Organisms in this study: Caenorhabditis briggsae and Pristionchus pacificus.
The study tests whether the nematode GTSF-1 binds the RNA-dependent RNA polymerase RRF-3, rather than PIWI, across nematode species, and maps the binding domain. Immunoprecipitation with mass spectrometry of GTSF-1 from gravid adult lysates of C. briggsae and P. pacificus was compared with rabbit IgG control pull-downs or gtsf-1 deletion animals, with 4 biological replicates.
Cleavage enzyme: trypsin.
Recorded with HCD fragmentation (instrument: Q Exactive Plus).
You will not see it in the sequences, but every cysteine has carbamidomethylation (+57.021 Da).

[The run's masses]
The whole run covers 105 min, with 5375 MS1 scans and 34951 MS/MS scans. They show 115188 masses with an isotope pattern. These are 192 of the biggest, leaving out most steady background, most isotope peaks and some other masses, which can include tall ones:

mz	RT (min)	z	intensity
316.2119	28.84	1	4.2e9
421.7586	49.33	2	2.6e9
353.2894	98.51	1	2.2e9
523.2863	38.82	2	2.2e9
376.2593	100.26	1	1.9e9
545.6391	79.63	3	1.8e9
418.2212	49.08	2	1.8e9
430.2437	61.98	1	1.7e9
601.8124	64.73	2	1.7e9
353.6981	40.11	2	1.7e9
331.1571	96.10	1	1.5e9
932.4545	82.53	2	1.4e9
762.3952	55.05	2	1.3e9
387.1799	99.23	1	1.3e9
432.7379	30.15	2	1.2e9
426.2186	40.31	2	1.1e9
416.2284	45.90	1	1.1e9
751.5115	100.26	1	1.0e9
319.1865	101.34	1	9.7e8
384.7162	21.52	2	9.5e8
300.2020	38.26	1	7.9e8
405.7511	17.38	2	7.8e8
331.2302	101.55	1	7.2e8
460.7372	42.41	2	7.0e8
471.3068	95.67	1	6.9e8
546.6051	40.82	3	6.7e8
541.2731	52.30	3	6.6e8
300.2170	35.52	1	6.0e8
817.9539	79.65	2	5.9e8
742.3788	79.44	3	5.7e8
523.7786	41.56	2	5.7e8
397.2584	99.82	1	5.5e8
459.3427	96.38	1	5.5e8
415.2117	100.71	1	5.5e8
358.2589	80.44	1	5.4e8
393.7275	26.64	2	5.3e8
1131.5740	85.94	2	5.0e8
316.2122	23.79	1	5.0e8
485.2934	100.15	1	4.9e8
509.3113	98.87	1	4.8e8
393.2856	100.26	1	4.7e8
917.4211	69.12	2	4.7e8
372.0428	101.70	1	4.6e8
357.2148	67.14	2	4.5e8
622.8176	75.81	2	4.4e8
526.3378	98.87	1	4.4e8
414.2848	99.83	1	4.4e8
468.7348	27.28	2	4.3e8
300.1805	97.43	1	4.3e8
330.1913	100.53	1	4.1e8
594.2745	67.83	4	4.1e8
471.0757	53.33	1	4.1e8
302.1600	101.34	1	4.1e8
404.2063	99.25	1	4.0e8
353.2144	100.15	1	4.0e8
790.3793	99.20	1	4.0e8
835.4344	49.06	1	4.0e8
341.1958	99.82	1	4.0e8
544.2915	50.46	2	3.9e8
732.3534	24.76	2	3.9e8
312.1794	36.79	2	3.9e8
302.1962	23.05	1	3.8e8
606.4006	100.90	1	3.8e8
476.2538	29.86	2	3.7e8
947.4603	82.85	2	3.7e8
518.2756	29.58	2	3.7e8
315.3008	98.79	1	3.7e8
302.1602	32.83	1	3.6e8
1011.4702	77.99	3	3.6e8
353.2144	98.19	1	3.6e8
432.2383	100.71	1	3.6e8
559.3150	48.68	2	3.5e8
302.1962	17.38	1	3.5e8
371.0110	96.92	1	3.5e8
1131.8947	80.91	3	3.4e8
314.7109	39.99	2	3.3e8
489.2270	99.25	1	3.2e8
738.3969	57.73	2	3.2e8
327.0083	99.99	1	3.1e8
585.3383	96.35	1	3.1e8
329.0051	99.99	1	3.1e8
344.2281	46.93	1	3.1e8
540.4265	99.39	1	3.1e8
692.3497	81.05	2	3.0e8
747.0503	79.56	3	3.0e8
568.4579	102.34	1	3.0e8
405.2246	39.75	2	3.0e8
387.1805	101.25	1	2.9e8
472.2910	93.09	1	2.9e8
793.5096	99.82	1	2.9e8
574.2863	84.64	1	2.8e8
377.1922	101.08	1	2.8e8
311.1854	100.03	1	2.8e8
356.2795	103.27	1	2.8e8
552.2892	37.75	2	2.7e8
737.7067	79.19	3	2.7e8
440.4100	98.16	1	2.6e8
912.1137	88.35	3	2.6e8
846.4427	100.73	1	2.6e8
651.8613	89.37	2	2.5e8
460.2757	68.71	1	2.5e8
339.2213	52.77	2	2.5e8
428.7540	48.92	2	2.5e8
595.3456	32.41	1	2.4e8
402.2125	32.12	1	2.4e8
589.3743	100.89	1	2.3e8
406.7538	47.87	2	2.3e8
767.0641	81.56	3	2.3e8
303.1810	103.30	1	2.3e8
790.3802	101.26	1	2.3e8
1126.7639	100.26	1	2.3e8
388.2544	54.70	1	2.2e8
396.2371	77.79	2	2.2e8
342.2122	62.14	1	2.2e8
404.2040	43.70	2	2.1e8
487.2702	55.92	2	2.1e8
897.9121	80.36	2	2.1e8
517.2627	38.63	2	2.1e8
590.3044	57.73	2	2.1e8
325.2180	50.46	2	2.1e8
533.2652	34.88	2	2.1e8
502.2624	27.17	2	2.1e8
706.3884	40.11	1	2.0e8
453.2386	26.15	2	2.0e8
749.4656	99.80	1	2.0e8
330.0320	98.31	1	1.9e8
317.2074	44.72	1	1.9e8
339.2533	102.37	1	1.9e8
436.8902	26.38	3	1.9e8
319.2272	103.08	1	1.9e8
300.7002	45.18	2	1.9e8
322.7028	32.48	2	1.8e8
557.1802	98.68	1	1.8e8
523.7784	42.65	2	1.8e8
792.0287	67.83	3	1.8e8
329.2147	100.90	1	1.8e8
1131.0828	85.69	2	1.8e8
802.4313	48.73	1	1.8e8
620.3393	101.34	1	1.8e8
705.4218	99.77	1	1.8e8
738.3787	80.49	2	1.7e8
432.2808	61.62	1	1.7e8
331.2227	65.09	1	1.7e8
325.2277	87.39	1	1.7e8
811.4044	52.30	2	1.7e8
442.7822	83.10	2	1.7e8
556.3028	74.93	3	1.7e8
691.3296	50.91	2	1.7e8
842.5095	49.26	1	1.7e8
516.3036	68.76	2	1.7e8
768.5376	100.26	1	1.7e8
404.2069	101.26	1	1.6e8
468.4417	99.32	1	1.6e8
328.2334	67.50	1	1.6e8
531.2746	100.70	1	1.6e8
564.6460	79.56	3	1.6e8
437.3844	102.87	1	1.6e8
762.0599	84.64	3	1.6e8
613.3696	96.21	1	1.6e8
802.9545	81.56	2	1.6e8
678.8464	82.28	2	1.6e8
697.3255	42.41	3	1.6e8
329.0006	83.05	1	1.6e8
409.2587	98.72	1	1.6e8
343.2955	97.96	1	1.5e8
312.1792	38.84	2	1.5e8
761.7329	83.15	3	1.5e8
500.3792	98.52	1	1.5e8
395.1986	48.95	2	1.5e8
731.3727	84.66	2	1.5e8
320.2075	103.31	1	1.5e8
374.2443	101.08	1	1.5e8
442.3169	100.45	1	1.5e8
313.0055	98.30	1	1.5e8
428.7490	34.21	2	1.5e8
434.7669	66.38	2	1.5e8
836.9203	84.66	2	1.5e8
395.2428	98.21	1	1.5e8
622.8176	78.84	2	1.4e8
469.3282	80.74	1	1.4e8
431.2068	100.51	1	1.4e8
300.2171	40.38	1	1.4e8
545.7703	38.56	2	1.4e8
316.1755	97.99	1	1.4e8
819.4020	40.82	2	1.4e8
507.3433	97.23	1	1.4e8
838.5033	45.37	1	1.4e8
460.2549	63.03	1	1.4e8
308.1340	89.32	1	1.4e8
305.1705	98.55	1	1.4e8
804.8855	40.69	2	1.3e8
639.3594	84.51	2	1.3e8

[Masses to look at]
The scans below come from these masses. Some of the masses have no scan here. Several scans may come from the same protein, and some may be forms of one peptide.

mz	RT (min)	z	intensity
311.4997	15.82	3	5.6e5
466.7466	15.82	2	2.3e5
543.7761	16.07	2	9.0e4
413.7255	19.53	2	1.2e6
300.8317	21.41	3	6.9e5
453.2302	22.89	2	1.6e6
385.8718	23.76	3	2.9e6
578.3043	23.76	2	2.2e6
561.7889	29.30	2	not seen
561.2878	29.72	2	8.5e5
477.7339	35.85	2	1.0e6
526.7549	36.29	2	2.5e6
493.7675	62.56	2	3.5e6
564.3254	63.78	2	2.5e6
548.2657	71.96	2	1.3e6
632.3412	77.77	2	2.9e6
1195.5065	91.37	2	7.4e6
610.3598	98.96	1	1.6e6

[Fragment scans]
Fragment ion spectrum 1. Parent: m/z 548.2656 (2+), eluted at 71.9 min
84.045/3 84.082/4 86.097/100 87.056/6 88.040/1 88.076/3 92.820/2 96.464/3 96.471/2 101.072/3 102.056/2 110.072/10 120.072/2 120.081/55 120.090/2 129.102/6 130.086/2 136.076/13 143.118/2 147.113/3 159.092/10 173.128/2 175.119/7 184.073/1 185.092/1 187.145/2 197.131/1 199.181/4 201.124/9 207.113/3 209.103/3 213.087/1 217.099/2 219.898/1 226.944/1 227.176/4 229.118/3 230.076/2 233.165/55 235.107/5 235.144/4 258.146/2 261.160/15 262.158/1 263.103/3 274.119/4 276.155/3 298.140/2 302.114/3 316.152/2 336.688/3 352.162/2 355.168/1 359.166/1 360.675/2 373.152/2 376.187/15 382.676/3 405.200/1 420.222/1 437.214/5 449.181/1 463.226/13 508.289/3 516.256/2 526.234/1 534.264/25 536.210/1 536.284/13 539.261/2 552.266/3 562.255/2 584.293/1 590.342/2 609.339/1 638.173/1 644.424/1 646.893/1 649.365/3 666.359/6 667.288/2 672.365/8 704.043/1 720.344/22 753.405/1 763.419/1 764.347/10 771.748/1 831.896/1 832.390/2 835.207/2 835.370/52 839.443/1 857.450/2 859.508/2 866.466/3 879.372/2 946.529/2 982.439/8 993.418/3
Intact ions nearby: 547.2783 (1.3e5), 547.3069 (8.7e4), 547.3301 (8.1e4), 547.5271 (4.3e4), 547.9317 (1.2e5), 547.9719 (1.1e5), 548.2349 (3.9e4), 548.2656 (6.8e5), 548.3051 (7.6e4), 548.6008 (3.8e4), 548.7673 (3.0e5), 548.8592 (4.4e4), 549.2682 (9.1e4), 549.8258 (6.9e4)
Peak assignments: 175.12 = y1; 463.23 = y4; 534.26 = y5; 360.68 = y6(2+); 835.37 = y7; 982.44 = y8; 261.16 = b2; 376.19 = b3; 359.17 = y3-NH3; 516.26 = y5-H2O; 352.16 = y6-NH3(2+); 233.17 = a2; 539.26 = prec-H2O(2+); 235.11 = internal FD-CO; 263.10 = internal FD; 274.12 = internal DW-CO; 302.11 = internal DW; 373.15 = internal DWA; 449.18 = internal FDW; 86.10 = immonium L/I; 87.06 = immonium N; 88.04 = immonium D; 120.08 = immonium F; 159.09 = immonium W
Rank 1: LFDWASNSR
Certainty: 99%
Other possibilities: none
Source protein: Atad-3 (WBGene00112230, A0A2A6B7N8, Pristionchus pacificus)

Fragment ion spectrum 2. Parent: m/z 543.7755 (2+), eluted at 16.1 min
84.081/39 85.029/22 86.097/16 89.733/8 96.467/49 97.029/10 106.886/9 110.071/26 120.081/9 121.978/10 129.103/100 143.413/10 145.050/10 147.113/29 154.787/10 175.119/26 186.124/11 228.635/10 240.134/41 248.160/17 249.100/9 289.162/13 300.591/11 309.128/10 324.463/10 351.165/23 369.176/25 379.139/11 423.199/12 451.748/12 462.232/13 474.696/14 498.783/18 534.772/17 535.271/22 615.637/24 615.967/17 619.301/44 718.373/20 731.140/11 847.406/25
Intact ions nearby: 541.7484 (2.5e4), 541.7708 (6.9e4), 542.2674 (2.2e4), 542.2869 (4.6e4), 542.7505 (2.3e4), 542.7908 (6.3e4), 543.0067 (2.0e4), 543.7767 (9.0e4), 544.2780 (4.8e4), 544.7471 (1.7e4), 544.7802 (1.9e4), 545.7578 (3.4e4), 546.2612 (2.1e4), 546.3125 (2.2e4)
Peak assignments: 147.11 = y1; 248.16 = y2; 619.30 = y5; 718.37 = y6; 240.13 = b2; 369.18 = b3; 129.10 = y1-H2O; 351.17 = b3-H2O; 534.77 = prec-H2O(2+); 84.08 = immonium K-NH3; 535.27 = prec-H2O(2+) M+1
Rank 1: (-17.03)-QKEVDQQTK
Certainty: 80%
Other possibilities: none
Source protein: Atad-3 (WBGene00112230, A0A2A6B7N8, Pristionchus pacificus), if the peptide is right

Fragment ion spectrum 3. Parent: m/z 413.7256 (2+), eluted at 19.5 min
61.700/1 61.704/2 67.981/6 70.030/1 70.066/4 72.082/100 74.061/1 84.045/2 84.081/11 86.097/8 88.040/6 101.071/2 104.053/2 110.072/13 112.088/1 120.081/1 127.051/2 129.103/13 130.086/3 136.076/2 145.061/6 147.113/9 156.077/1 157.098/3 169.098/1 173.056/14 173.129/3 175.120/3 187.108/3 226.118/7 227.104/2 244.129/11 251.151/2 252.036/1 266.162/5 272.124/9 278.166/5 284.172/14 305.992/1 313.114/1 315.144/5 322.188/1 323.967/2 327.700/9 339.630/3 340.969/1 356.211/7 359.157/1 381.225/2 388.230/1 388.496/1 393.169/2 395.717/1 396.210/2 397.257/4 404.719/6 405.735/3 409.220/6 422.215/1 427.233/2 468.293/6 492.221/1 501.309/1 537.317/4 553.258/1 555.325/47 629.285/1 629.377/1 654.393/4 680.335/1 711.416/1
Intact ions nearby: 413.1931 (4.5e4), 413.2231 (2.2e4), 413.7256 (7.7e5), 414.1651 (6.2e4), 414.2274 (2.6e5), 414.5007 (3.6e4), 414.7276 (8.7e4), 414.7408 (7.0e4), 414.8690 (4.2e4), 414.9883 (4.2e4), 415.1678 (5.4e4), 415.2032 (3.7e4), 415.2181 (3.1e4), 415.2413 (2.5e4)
Peak assignments: 147.11 = y1; 284.17 = y2; 397.26 = y3; 468.29 = y4; 555.33 = y5; 278.17 = y5(2+); 654.39 = y6; 327.70 = y6(2+); 711.42 = y7; 356.21 = y7(2+); 173.06 = b2; 272.12 = b3; 359.16 = b4; 680.34 = b7; 129.10 = y1-H2O; 130.09 = y1-NH3; 266.16 = y2-H2O; 537.32 = y5-H2O; 88.04 = a1; 145.06 = a2; 244.13 = a3; 404.72 = prec-H2O(2+); 157.10 = internal GV; 169.10 = internal VS-H2O; 187.11 = internal VS; 251.15 = internal IH; 322.19 = internal AIH; 409.22 = internal SAIH; 72.08 = immonium V; 84.08 = immonium K-NH3; 86.10 = immonium L/I; 110.07 = immonium H
Rank 1: DGVSAIHK
Certainty: 99%
Other possibilities: none
Source protein: Atad-3 (WBGene00112230, A0A2A6B7N8, Pristionchus pacificus)

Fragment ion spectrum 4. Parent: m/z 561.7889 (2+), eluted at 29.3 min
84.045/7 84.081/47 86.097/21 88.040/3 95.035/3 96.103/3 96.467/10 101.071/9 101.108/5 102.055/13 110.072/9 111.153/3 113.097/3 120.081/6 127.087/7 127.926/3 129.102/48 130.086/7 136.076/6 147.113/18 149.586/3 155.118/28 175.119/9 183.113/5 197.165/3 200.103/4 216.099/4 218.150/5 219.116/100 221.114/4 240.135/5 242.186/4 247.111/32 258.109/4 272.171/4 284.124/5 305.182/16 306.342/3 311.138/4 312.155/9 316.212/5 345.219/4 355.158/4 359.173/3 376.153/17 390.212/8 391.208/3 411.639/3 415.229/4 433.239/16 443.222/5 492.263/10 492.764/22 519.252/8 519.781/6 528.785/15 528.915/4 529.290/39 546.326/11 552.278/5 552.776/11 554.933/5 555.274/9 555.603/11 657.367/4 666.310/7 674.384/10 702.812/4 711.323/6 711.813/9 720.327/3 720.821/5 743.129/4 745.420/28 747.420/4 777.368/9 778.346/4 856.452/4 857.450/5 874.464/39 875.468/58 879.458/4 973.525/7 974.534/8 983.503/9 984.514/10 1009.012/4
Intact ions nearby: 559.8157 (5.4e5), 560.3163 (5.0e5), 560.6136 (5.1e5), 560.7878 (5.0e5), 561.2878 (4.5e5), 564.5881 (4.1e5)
Peak assignments: 147.11 = y1; 218.15 = y2; 305.18 = y3; 433.24 = y4; 546.33 = y5; 674.38 = y6; 745.42 = y7; 874.46 = y8; 973.53 = y9; 247.11 = b2; 376.15 = b3; 129.10 = y1-H2O; 130.09 = y1-NH3; 415.23 = y4-H2O; 856.45 = y8-H2O; 183.11 = b2-CH4SO; 312.16 = b3-CH4SO; 219.12 = a2; 528.79 = prec-CH4SO(2+); 552.28 = prec-NH3(2+); 200.10 = internal AQ; 216.10 = internal QS; 84.05 = immonium E-H2O; 84.08 = immonium K-NH3; 86.10 = immonium L/I; 101.07 = immonium Q; 101.11 = immonium K; 102.06 = immonium E; 529.29 = prec-CH4SO(2+) M+1; 552.78 = prec-NH3(2+) M+1; 857.45 = y8-H2O M+1; 875.47 = y8 M+1; 974.53 = y9 M+1
Rank 1: M(+15.99)VEAQIQSAK at M+2
Certainty: 99%
Other possibilities: none
Source protein: Atad-3 (WBGene00112230, A0A2A6B7N8, Pristionchus pacificus)

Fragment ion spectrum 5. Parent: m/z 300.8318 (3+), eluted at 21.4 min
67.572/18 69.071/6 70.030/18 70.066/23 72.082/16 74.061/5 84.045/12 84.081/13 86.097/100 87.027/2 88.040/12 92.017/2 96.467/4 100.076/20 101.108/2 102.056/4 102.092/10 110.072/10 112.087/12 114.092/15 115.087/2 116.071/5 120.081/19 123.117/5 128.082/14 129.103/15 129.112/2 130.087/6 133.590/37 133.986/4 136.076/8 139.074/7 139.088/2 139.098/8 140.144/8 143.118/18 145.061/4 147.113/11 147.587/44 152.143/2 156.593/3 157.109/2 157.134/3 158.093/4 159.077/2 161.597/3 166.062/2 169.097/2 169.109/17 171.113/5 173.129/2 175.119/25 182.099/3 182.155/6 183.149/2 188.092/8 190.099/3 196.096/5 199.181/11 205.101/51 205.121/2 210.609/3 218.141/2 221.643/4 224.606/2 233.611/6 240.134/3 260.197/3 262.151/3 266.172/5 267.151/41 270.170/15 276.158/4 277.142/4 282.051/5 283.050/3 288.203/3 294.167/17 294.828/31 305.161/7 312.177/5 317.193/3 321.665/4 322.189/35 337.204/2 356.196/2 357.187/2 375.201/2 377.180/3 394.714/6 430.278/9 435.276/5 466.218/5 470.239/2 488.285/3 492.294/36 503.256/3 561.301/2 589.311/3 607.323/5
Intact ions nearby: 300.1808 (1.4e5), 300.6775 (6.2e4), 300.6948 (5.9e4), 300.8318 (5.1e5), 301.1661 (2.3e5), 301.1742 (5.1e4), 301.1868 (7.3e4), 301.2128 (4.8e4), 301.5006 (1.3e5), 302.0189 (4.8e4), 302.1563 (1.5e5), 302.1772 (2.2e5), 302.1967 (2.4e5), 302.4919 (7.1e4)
Peak assignments: 175.12 = y1; 322.19 = y2; 161.60 = y2(2+); 435.28 = y3; 218.14 = y3(2+); 492.29 = y4; 607.32 = y5; 294.17 = b2; 147.59 = b2(2+); 205.10 = b3(2+); 466.22 = b4; 233.61 = b4(2+); 157.11 = y1-H2O; 158.09 = y1-NH3; 305.16 = y2-NH3; 276.16 = b2-H2O; 277.14 = b2-NH3; 139.07 = b2-NH3(2+); 196.10 = b3-H2O(2+); 224.61 = b4-H2O(2+); 129.11 = a1; 266.17 = a2; 294.83 = prec-H2O(3+); 143.12 = internal GL-CO; 171.11 = internal GL; 86.10 = immonium L/I; 110.07 = immonium H; 112.09 = immonium R-NH3; 120.08 = immonium F
Rank 1: RHN(+0.98)GLFR
Certainty: 95%
Other possibilities: none
Source protein: Atad-3 (WBGene00112230, A0A2A6B7N8, Pristionchus pacificus)

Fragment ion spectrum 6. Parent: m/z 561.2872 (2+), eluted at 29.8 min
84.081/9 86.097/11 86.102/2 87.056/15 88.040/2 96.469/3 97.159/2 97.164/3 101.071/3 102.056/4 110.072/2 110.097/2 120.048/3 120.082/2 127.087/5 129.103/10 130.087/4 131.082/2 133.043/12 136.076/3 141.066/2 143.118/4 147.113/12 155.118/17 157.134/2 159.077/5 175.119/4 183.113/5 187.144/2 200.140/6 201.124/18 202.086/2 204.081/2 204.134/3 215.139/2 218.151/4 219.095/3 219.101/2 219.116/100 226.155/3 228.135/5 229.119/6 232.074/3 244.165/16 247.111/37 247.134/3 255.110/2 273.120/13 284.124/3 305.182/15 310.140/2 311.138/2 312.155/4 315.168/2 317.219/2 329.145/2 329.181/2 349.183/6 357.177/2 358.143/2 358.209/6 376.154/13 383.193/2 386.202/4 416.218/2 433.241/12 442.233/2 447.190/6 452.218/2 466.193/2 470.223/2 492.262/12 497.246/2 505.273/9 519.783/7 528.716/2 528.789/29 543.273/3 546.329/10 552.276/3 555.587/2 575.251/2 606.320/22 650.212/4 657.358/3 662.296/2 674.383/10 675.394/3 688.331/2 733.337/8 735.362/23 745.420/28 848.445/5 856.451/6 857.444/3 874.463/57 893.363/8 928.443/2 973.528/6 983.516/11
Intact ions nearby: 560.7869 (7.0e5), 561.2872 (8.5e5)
Peak assignments: 147.11 = y1; 218.15 = y2; 305.18 = y3; 433.24 = y4; 546.33 = y5; 674.38 = y6; 745.42 = y7; 874.46 = y8; 973.53 = y9; 247.11 = b2; 376.15 = b3; 447.19 = b4; 575.25 = b5; 688.33 = b6; 129.10 = y1-H2O; 130.09 = y1-NH3; 200.14 = y2-H2O; 201.12 = y2-NH3; 416.22 = y4-NH3; 657.36 = y6-NH3; 329.18 = y6-NH3(2+); 856.45 = y8-H2O; 857.44 = y8-NH3; 183.11 = b2-CH4SO; 312.16 = b3-CH4SO; 358.14 = b3-H2O; 383.19 = b4-CH4SO; 120.05 = a1; 219.12 = a2; 528.79 = prec-CH4SO(2+); 552.28 = prec-NH3(2+); 131.08 = internal SA-CO; 141.07 = internal SA-H2O; 159.08 = internal SA; 229.12 = internal VE; 329.15 = internal EAQ; 442.23 = internal EAQI; 84.08 = immonium K-NH3; 86.10 = immonium L/I; 101.07 = immonium Q; 102.06 = immonium E
Rank 1: M(+15.99)VEAQIQSAK at M+1
Certainty: 99%
Other possibilities: none
Source protein: Atad-3 (WBGene00112230, A0A2A6B7N8, Pristionchus pacificus)

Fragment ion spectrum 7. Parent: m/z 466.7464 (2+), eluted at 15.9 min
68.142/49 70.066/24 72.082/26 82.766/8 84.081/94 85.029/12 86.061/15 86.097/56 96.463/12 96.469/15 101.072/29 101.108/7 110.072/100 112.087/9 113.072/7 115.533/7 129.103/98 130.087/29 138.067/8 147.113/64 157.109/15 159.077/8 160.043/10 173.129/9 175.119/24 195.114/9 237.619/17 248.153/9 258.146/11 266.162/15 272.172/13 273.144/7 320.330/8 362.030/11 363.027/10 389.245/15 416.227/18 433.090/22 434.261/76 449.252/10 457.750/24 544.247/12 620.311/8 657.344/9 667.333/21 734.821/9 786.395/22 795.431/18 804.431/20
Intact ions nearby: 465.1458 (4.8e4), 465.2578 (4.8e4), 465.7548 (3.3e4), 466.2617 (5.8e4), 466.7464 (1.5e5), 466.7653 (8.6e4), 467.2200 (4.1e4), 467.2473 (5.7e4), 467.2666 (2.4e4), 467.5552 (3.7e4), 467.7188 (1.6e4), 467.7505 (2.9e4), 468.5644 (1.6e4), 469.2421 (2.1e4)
Peak assignments: 147.11 = y1; 389.25 = y3; 667.33 = y5; 795.43 = y6; 266.16 = b2; 544.25 = b4; 657.34 = b5; 786.40 = b6; 129.10 = y1-H2O; 130.09 = y1-NH3; 258.15 = y2-H2O; 248.15 = b2-H2O; 457.75 = prec-H2O(2+); 84.08 = immonium K-NH3; 86.10 = immonium L/I; 101.11 = immonium K; 110.07 = immonium H
Rank 1: HKYDLEK
Certainty: 98%
Other possibilities: none
Source protein: Atad-3 (WBGene00112230, A0A2A6B7N8, Pristionchus pacificus)

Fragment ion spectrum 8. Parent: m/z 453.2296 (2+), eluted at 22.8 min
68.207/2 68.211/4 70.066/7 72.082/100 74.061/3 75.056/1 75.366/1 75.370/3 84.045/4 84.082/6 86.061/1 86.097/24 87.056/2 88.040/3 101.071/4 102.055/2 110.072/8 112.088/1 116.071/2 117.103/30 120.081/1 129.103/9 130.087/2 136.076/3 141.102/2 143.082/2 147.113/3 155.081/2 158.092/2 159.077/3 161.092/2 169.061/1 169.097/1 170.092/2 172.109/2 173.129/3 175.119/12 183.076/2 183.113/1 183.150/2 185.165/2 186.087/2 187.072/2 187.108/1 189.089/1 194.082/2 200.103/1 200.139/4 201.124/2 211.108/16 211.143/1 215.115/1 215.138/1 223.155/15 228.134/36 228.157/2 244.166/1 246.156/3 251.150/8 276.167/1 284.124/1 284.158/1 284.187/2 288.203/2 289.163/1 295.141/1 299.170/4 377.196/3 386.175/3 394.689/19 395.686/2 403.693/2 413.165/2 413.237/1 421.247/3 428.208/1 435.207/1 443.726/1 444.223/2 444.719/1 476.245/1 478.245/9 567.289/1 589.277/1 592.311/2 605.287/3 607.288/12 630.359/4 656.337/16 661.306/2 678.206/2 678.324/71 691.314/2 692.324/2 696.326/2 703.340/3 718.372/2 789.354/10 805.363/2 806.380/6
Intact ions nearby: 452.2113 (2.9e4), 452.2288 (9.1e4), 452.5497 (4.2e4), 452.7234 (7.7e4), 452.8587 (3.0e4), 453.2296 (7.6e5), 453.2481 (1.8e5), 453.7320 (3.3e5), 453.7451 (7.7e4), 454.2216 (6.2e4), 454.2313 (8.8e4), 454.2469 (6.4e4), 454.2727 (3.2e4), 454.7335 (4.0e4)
Peak assignments: 175.12 = y1; 246.16 = y2; 377.20 = y3; 478.25 = y4; 607.29 = y5; 678.32 = y6; 806.38 = y7; 403.69 = y7(2+); 228.13 = b2; 299.17 = b3; 428.21 = b4; 158.09 = y1-NH3; 589.28 = y5-H2O; 295.14 = y5-H2O(2+); 661.31 = y6-NH3; 789.35 = y7-NH3; 394.69 = y7-H2O(2+); 211.11 = b2-NH3; 200.14 = a2; 444.22 = prec-H2O(2+); 444.72 = prec-NH3(2+); 172.11 = internal QA-CO; 200.10 = internal QA; 72.08 = immonium V; 74.06 = immonium T; 84.05 = immonium E-H2O; 101.07 = immonium Q; 102.06 = immonium E; 112.09 = immonium R-NH3
Rank 1: VQAETMAR
Certainty: 99%
Other possibilities: none
Source protein: Atad-3 (WBGene00112230, A0A2A6B7N8, Pristionchus pacificus)

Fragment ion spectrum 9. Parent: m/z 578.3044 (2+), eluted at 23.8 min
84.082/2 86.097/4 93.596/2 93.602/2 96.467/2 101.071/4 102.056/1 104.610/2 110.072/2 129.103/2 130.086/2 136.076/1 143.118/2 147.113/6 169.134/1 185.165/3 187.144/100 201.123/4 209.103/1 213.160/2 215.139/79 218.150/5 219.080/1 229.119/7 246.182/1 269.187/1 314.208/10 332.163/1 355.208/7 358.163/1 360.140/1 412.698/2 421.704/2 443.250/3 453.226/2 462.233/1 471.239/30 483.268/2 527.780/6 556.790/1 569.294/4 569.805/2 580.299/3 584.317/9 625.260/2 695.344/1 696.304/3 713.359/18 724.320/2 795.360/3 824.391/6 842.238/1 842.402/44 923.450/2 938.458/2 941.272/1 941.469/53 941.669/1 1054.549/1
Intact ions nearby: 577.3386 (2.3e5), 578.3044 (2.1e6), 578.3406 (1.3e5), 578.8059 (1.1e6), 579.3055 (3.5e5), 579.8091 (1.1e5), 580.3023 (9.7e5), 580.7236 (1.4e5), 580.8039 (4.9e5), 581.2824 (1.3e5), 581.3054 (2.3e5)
Peak assignments: 147.11 = y1; 218.15 = y2; 355.21 = y3; 483.27 = y4; 584.32 = y5; 713.36 = y6; 842.40 = y7; 421.70 = y7(2+); 941.47 = y8; 471.24 = y8(2+); 1054.55 = y9; 527.78 = y9(2+); 215.14 = b2; 314.21 = b3; 443.25 = b4; 938.46 = b8; 129.10 = y1-H2O; 130.09 = y1-NH3; 201.12 = y2-NH3; 695.34 = y6-H2O; 824.39 = y7-H2O; 412.70 = y7-H2O(2+); 462.23 = y8-H2O(2+); 187.14 = a2; 569.29 = prec-H2O(2+); 185.17 = internal LV-CO; 209.10 = internal HA; 213.16 = internal LV; 229.12 = internal VE; 358.16 = internal VEE; 360.14 = internal EET; 84.08 = immonium K-NH3; 86.10 = immonium L/I; 101.07 = immonium Q; 102.06 = immonium E; 110.07 = immonium H
Rank 1: TLVEETQHAK
Certainty: 99%
Other possibilities: none
Source protein: Atad-3 (WBGene00112230, A0A2A6B7N8, Pristionchus pacificus)

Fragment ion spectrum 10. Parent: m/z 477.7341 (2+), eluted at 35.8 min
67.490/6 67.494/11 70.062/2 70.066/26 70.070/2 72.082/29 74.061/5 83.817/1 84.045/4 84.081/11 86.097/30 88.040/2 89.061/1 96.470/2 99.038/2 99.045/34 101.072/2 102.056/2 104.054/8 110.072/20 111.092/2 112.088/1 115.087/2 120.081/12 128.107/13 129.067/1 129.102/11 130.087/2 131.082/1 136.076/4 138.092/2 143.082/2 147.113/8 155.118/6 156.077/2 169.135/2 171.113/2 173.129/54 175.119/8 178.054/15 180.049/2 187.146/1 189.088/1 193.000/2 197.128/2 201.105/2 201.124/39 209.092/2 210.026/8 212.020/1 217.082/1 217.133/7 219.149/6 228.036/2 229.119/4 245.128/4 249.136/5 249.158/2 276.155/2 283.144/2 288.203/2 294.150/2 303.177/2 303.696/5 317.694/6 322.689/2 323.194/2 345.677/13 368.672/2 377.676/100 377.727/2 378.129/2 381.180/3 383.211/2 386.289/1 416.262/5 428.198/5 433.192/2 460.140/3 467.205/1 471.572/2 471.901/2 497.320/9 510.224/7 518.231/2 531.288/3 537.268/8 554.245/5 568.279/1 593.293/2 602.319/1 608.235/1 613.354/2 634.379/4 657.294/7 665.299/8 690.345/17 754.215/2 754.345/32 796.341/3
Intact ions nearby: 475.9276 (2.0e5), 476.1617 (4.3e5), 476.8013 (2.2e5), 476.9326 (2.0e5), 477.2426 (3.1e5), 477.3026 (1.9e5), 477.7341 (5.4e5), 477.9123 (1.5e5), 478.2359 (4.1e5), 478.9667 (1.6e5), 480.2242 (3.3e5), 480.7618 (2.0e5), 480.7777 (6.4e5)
Peak assignments: 147.11 = y1; 294.15 = y2; 381.18 = y3; 510.22 = y4; 657.29 = y5; 754.35 = y6; 377.68 = y6(2+); 428.20 = y7(2+); 201.12 = b2; 129.10 = y1-H2O; 130.09 = y1-NH3; 593.29 = y5-CH4SO; 690.35 = y6-CH4SO; 345.68 = y6-CH4SO(2+); 368.67 = y6-H2O(2+); 173.13 = a2; 189.09 = internal ES-CO; 217.08 = internal ES; 217.13 = internal PF-CO; 245.13 = internal PF; 608.24 = internal PFESM(+15.99); 70.07 = immonium P; 72.08 = immonium V; 74.06 = immonium T; 84.05 = immonium E-H2O; 84.08 = immonium K-NH3; 102.06 = immonium E; 104.05 = immonium M; 120.08 = immonium F
Rank 1: VTPFESM(+15.99)K
Certainty: 99%
Other possibilities: none
Source protein: Atad-3 (WBGene00112230, A0A2A6B7N8, Pristionchus pacificus)

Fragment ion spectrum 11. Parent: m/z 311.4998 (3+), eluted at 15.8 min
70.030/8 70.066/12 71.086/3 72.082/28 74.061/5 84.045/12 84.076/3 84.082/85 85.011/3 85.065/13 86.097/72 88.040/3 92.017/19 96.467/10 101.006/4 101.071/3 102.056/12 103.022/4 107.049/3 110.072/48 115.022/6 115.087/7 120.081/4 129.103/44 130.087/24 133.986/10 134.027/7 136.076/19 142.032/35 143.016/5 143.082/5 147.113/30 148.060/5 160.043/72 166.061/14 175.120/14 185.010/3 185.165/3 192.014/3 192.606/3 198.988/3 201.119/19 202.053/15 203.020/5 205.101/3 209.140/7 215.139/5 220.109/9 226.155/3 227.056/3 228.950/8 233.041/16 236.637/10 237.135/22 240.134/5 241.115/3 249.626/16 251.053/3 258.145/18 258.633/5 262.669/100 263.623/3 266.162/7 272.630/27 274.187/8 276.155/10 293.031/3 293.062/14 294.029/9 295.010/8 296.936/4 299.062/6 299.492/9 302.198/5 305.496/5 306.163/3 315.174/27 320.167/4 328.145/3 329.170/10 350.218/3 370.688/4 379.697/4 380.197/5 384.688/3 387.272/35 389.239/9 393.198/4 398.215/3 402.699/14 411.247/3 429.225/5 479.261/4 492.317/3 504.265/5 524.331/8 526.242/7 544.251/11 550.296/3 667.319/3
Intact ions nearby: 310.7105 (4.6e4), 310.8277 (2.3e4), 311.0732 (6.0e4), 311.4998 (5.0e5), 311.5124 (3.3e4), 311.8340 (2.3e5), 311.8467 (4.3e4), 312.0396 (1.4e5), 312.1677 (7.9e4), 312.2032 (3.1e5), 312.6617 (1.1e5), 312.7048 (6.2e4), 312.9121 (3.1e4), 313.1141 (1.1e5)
Same neutral mass as scan 7, in a different charge state and at about the same time. Recurring here: that scan's b2, b4, y1, y3 and y5.
Peak assignments: 147.11 = y1; 74.06 = y1(2+); 276.16 = y2; 389.24 = y3; 504.27 = y4; 667.32 = y5; 398.22 = y6(2+); 266.16 = b2; 429.23 = b3; 544.25 = b4; 272.63 = b4(2+); 329.17 = b5(2+); 129.10 = y1-H2O; 130.09 = y1-NH3; 258.15 = y2-H2O; 526.24 = b4-H2O; 263.62 = b4-H2O(2+); 320.17 = b5-H2O(2+); 384.69 = b6-H2O(2+); 305.50 = prec-H2O(3+); 84.05 = immonium E-H2O; 84.08 = immonium K-NH3; 86.10 = immonium L/I; 88.04 = immonium D; 102.06 = immonium E; 110.07 = immonium H; 136.08 = immonium Y
Rank 1: HKYDLEK
Certainty: 99%
Other possibilities: none
Source protein: Atad-3 (WBGene00112230, A0A2A6B7N8, Pristionchus pacificus)

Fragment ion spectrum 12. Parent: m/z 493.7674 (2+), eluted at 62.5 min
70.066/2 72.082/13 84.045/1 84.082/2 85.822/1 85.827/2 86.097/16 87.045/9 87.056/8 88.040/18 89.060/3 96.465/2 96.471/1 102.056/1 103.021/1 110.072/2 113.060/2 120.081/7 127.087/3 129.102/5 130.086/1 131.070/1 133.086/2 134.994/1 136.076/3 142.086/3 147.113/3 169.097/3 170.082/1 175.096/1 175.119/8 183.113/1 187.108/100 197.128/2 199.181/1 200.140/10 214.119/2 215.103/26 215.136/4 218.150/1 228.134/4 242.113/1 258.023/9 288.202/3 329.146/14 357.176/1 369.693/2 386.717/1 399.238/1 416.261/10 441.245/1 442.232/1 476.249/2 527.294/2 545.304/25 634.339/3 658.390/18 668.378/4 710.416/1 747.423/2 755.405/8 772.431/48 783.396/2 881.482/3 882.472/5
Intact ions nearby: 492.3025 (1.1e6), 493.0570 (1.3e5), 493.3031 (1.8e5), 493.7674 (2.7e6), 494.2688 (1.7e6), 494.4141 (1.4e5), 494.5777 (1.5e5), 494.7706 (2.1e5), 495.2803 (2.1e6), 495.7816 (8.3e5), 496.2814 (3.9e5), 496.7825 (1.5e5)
Peak assignments: 175.12 = y1; 288.20 = y2; 416.26 = y3; 545.30 = y4; 658.39 = y5; 772.43 = y6; 386.72 = y6(2+); 215.10 = b2; 329.15 = b3; 442.23 = b4; 399.24 = y3-NH3; 527.29 = y4-H2O; 755.41 = y6-NH3; 88.04 = a1; 187.11 = a2; 200.14 = internal NL-CO; 214.12 = internal VN; 228.13 = internal NL; 357.18 = internal NLE; 72.08 = immonium V; 84.05 = immonium E-H2O; 86.10 = immonium L/I; 87.06 = immonium N; 102.06 = immonium E
Rank 1: DVNLEQLR
Certainty: 99%
Other possibilities: none
Source protein: Atad-3 (WBGene00112230, A0A2A6B7N8, Pristionchus pacificus)

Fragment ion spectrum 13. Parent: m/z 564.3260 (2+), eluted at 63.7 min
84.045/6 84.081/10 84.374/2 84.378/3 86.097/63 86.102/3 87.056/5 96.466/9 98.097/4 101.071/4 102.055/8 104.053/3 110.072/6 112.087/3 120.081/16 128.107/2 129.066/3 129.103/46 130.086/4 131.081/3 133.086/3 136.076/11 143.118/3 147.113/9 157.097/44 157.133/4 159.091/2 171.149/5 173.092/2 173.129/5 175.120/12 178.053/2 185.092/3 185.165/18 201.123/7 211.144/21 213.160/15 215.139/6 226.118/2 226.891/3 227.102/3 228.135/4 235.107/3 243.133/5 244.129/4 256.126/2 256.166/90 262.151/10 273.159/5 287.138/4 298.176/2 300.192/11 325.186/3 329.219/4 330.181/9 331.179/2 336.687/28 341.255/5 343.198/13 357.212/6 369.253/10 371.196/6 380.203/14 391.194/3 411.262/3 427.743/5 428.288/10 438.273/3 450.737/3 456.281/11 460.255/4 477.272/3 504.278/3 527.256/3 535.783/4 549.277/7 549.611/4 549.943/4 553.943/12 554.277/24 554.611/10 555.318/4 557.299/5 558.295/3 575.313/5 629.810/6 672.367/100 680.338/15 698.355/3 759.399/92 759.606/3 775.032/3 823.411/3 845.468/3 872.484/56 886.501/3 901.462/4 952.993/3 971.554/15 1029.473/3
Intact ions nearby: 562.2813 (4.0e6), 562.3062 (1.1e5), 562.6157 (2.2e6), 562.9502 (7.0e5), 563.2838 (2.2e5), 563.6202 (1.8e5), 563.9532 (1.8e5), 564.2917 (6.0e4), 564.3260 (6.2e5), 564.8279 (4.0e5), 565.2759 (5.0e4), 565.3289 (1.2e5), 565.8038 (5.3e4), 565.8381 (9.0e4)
Peak assignments: 175.12 = y1; 262.15 = y2; 391.19 = y3; 504.28 = y4; 575.31 = y5; 672.37 = y6; 336.69 = y6(2+); 759.40 = y7; 380.20 = y7(2+); 872.48 = y8; 971.55 = y9; 157.10 = b2; 256.17 = b3; 369.25 = b4; 456.28 = b5; 557.30 = y5-H2O; 371.20 = y7-H2O(2+); 427.74 = y8-H2O(2+); 477.27 = y9-H2O(2+); 438.27 = b5-H2O; 129.10 = a2; 341.26 = a4; 428.29 = a5; 555.32 = prec-H2O(2+); 173.13 = internal LS-CO; 185.09 = internal SP; 185.17 = internal VL-CO; 201.12 = internal LS; 213.16 = internal VL; 215.14 = internal LE-CO; 243.13 = internal LE; 298.18 = internal LSP; 300.19 = internal VLS; 84.05 = immonium E-H2O; 86.10 = immonium L/I; 102.06 = immonium E; 112.09 = immonium R-NH3
Rank 1: GVVLSPALESR
Certainty: 99%
Other possibilities: none
Source protein: Atad-3 (WBGene00112230, A0A2A6B7N8, Pristionchus pacificus)

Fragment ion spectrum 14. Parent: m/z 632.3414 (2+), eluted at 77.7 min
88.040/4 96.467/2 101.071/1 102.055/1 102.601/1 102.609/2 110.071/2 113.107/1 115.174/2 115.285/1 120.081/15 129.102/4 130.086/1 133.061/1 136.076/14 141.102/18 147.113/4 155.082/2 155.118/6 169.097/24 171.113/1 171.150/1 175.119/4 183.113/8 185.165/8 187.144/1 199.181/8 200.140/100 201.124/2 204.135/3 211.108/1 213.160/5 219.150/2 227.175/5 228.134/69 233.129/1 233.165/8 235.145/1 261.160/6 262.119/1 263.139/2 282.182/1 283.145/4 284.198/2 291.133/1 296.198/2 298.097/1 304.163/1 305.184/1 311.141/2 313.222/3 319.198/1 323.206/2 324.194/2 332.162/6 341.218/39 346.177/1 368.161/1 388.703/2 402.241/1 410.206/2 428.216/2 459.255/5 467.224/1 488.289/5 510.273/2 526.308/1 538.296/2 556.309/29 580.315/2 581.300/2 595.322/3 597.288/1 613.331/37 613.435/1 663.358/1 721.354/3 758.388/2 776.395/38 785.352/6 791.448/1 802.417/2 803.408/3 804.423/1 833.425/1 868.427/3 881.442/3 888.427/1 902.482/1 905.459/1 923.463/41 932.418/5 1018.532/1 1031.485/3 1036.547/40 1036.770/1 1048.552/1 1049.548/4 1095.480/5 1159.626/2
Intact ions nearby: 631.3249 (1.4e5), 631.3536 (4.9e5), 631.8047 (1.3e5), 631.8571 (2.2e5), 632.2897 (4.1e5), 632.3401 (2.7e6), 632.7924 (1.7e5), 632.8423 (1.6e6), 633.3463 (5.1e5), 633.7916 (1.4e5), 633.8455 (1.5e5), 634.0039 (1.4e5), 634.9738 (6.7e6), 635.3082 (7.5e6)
Peak assignments: 147.11 = y1; 204.14 = y2; 305.18 = y3; 459.26 = y5; 556.31 = y6; 613.33 = y7; 776.40 = y8; 388.70 = y8(2+); 923.46 = y9; 1036.55 = y10; 228.13 = b2; 341.22 = b3; 488.29 = b4; 902.48 = b8; 129.10 = y1-H2O; 130.09 = y1-NH3; 538.30 = y6-H2O; 595.32 = y7-H2O; 758.39 = y8-H2O; 905.46 = y9-H2O; 1018.53 = y10-H2O; 211.11 = b2-NH3; 323.21 = b3-H2O; 324.19 = b3-NH3; 200.14 = a2; 313.22 = a3; 155.08 = internal GP; 199.18 = internal IL-CO; 227.18 = internal IL; 233.17 = internal LF-CO; 261.16 = internal LF; 283.15 = internal FY-CO; 311.14 = internal FY; 368.16 = internal FYG; 410.21 = internal PPGTG; 120.08 = immonium F; 136.08 = immonium Y
Rank 1: NILFYGPPGTGK
Certainty: 99%
Other possibilities: none
Source protein: Atad-3 (WBGene00112230, A0A2A6B7N8, Pristionchus pacificus)

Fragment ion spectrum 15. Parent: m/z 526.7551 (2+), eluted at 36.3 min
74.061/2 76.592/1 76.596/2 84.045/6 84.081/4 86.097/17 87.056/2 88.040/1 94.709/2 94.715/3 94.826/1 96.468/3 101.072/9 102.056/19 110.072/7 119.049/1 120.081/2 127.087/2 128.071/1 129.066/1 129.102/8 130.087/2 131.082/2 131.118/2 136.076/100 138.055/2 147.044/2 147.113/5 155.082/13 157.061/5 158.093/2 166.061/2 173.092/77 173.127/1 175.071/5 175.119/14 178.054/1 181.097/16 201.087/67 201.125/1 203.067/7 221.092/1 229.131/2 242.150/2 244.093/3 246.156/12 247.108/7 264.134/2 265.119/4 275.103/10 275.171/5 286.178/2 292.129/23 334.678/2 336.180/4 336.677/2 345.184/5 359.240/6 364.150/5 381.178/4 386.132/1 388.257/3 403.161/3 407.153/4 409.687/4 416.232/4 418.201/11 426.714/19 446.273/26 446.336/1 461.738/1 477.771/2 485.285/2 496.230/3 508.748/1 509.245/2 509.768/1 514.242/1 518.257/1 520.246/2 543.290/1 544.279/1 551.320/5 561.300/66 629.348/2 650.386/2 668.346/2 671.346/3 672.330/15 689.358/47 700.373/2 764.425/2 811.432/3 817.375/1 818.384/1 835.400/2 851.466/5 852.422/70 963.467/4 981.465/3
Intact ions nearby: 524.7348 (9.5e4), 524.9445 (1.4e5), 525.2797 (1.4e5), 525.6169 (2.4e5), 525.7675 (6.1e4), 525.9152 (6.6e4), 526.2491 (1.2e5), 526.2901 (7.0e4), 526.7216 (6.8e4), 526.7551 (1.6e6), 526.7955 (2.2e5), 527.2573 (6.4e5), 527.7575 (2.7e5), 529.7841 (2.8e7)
Peak assignments: 175.12 = y1; 246.16 = y2; 359.24 = y3; 446.27 = y4; 561.30 = y5; 689.36 = y6; 345.18 = y6(2+); 852.42 = y7; 426.71 = y7(2+); 981.47 = y8; 201.09 = b2; 364.15 = b3; 158.09 = y1-NH3; 229.13 = y2-NH3; 543.29 = y5-H2O; 671.35 = y6-H2O; 672.33 = y6-NH3; 336.18 = y6-H2O(2+); 835.40 = y7-NH3; 418.20 = y7-NH3(2+); 173.09 = a2; 173.13 = internal SL-CO; 175.07 = internal DS-CO; 201.13 = internal SL; 203.07 = internal DS; 244.09 = internal QD; 264.13 = internal YQ-CO; 292.13 = internal YQ; 407.15 = internal YQD; 84.05 = immonium E-H2O; 86.10 = immonium L/I; 88.04 = immonium D; 101.07 = immonium Q; 102.06 = immonium E; 136.08 = immonium Y
Rank 1: AEYQDSLAR
Certainty: 99%
Other possibilities: none
Source protein: Atad-3 (WBGene00112230, A0A2A6B7N8, Pristionchus pacificus)

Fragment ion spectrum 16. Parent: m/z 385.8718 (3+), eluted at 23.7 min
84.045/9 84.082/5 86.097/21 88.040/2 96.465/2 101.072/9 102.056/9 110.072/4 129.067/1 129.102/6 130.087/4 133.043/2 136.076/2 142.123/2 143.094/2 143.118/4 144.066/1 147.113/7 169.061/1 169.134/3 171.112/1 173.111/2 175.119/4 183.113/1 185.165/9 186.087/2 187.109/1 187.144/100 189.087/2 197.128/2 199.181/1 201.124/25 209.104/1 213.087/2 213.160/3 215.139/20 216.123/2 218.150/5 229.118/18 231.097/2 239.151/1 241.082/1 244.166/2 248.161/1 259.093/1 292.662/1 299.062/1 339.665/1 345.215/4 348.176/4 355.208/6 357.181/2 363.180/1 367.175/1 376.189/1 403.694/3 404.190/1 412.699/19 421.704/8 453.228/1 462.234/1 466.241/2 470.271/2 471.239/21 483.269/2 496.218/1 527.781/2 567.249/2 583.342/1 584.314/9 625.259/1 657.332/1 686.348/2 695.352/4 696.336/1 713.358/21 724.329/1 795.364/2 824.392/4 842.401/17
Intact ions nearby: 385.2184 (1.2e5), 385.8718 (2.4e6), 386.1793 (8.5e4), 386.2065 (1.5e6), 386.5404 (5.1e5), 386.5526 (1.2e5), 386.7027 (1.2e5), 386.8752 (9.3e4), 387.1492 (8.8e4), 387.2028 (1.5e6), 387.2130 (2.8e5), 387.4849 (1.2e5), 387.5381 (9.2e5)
Same neutral mass as scan 9, at another charge and at about the same time. Recurring here: that scan's y3, y4, y5, y6, y7, y7(2+), y8(2+) and y9(2+).
Peak assignments: 147.11 = y1; 218.15 = y2; 355.21 = y3; 483.27 = y4; 584.31 = y5; 292.66 = y5(2+); 713.36 = y6; 357.18 = y6(2+); 842.40 = y7; 421.70 = y7(2+); 471.24 = y8(2+); 527.78 = y9(2+); 215.14 = b2; 129.10 = y1-H2O; 130.09 = y1-NH3; 201.12 = y2-NH3; 466.24 = y4-NH3; 695.35 = y6-H2O; 696.34 = y6-NH3; 348.18 = y6-H2O(2+); 824.39 = y7-H2O; 412.70 = y7-H2O(2+); 462.23 = y8-H2O(2+); 197.13 = b2-H2O; 187.14 = a2; 185.17 = internal LV-CO; 209.10 = internal HA; 213.09 = internal ET-H2O; 213.16 = internal LV; 229.12 = internal VE; 231.10 = internal ET; 241.08 = internal EE-H2O; 259.09 = internal EE; 367.18 = internal TQH; 496.22 = internal ETQH; 84.05 = immonium E-H2O; 84.08 = immonium K-NH3; 86.10 = immonium L/I; 101.07 = immonium Q; 102.06 = immonium E; 110.07 = immonium H
Rank 1: TLVEETQHAK
Certainty: 99%
Other possibilities: none
Source protein: Atad-3 (WBGene00112230, A0A2A6B7N8, Pristionchus pacificus)

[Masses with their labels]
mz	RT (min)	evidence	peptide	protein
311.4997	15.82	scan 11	HKYDLEK	Atad-3 (A0A2A6B7N8)
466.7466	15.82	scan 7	HKYDLEK	Atad-3 (A0A2A6B7N8)
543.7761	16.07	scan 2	(-17.03)-QKEVDQQTK (uncertain)	Atad-3 (A0A2A6B7N8), if the peptide is right
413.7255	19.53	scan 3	DGVSAIHK	Atad-3 (A0A2A6B7N8)
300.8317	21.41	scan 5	RHN(+0.98)GLFR	Atad-3 (A0A2A6B7N8)
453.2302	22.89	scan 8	VQAETMAR	Atad-3 (A0A2A6B7N8)
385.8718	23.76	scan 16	TLVEETQHAK	Atad-3 (A0A2A6B7N8)
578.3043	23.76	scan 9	TLVEETQHAK	Atad-3 (A0A2A6B7N8)
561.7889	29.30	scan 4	M(+15.99)VEAQIQSAK at M+2	Atad-3 (A0A2A6B7N8)
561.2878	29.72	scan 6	M(+15.99)VEAQIQSAK at M+1	Atad-3 (A0A2A6B7N8)
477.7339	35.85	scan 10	VTPFESM(+15.99)K	Atad-3 (A0A2A6B7N8)
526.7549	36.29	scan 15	AEYQDSLAR	Atad-3 (A0A2A6B7N8)
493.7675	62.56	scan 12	DVNLEQLR	Atad-3 (A0A2A6B7N8)
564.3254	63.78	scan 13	GVVLSPALESR	Atad-3 (A0A2A6B7N8)
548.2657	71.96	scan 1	LFDWASNSR	Atad-3 (A0A2A6B7N8)
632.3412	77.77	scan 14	NILFYGPPGTGK	Atad-3 (A0A2A6B7N8)
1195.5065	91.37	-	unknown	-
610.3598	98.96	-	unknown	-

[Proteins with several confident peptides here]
- Scans 1, 3, 4, 5, 6, 7, 8, 9, 10, 11, 12, 13, 14, 15 and 16: 12 peptides of Atad-3 (WBGene00112230, A0A2A6B7N8, Pristionchus pacificus). These scans cover residues 127-136, 150-159, 162-170, 214-228, 237-244, 323-330, 349-359, 372-390 and 419-435 of its 633 residues. Scan 2 may belong here too.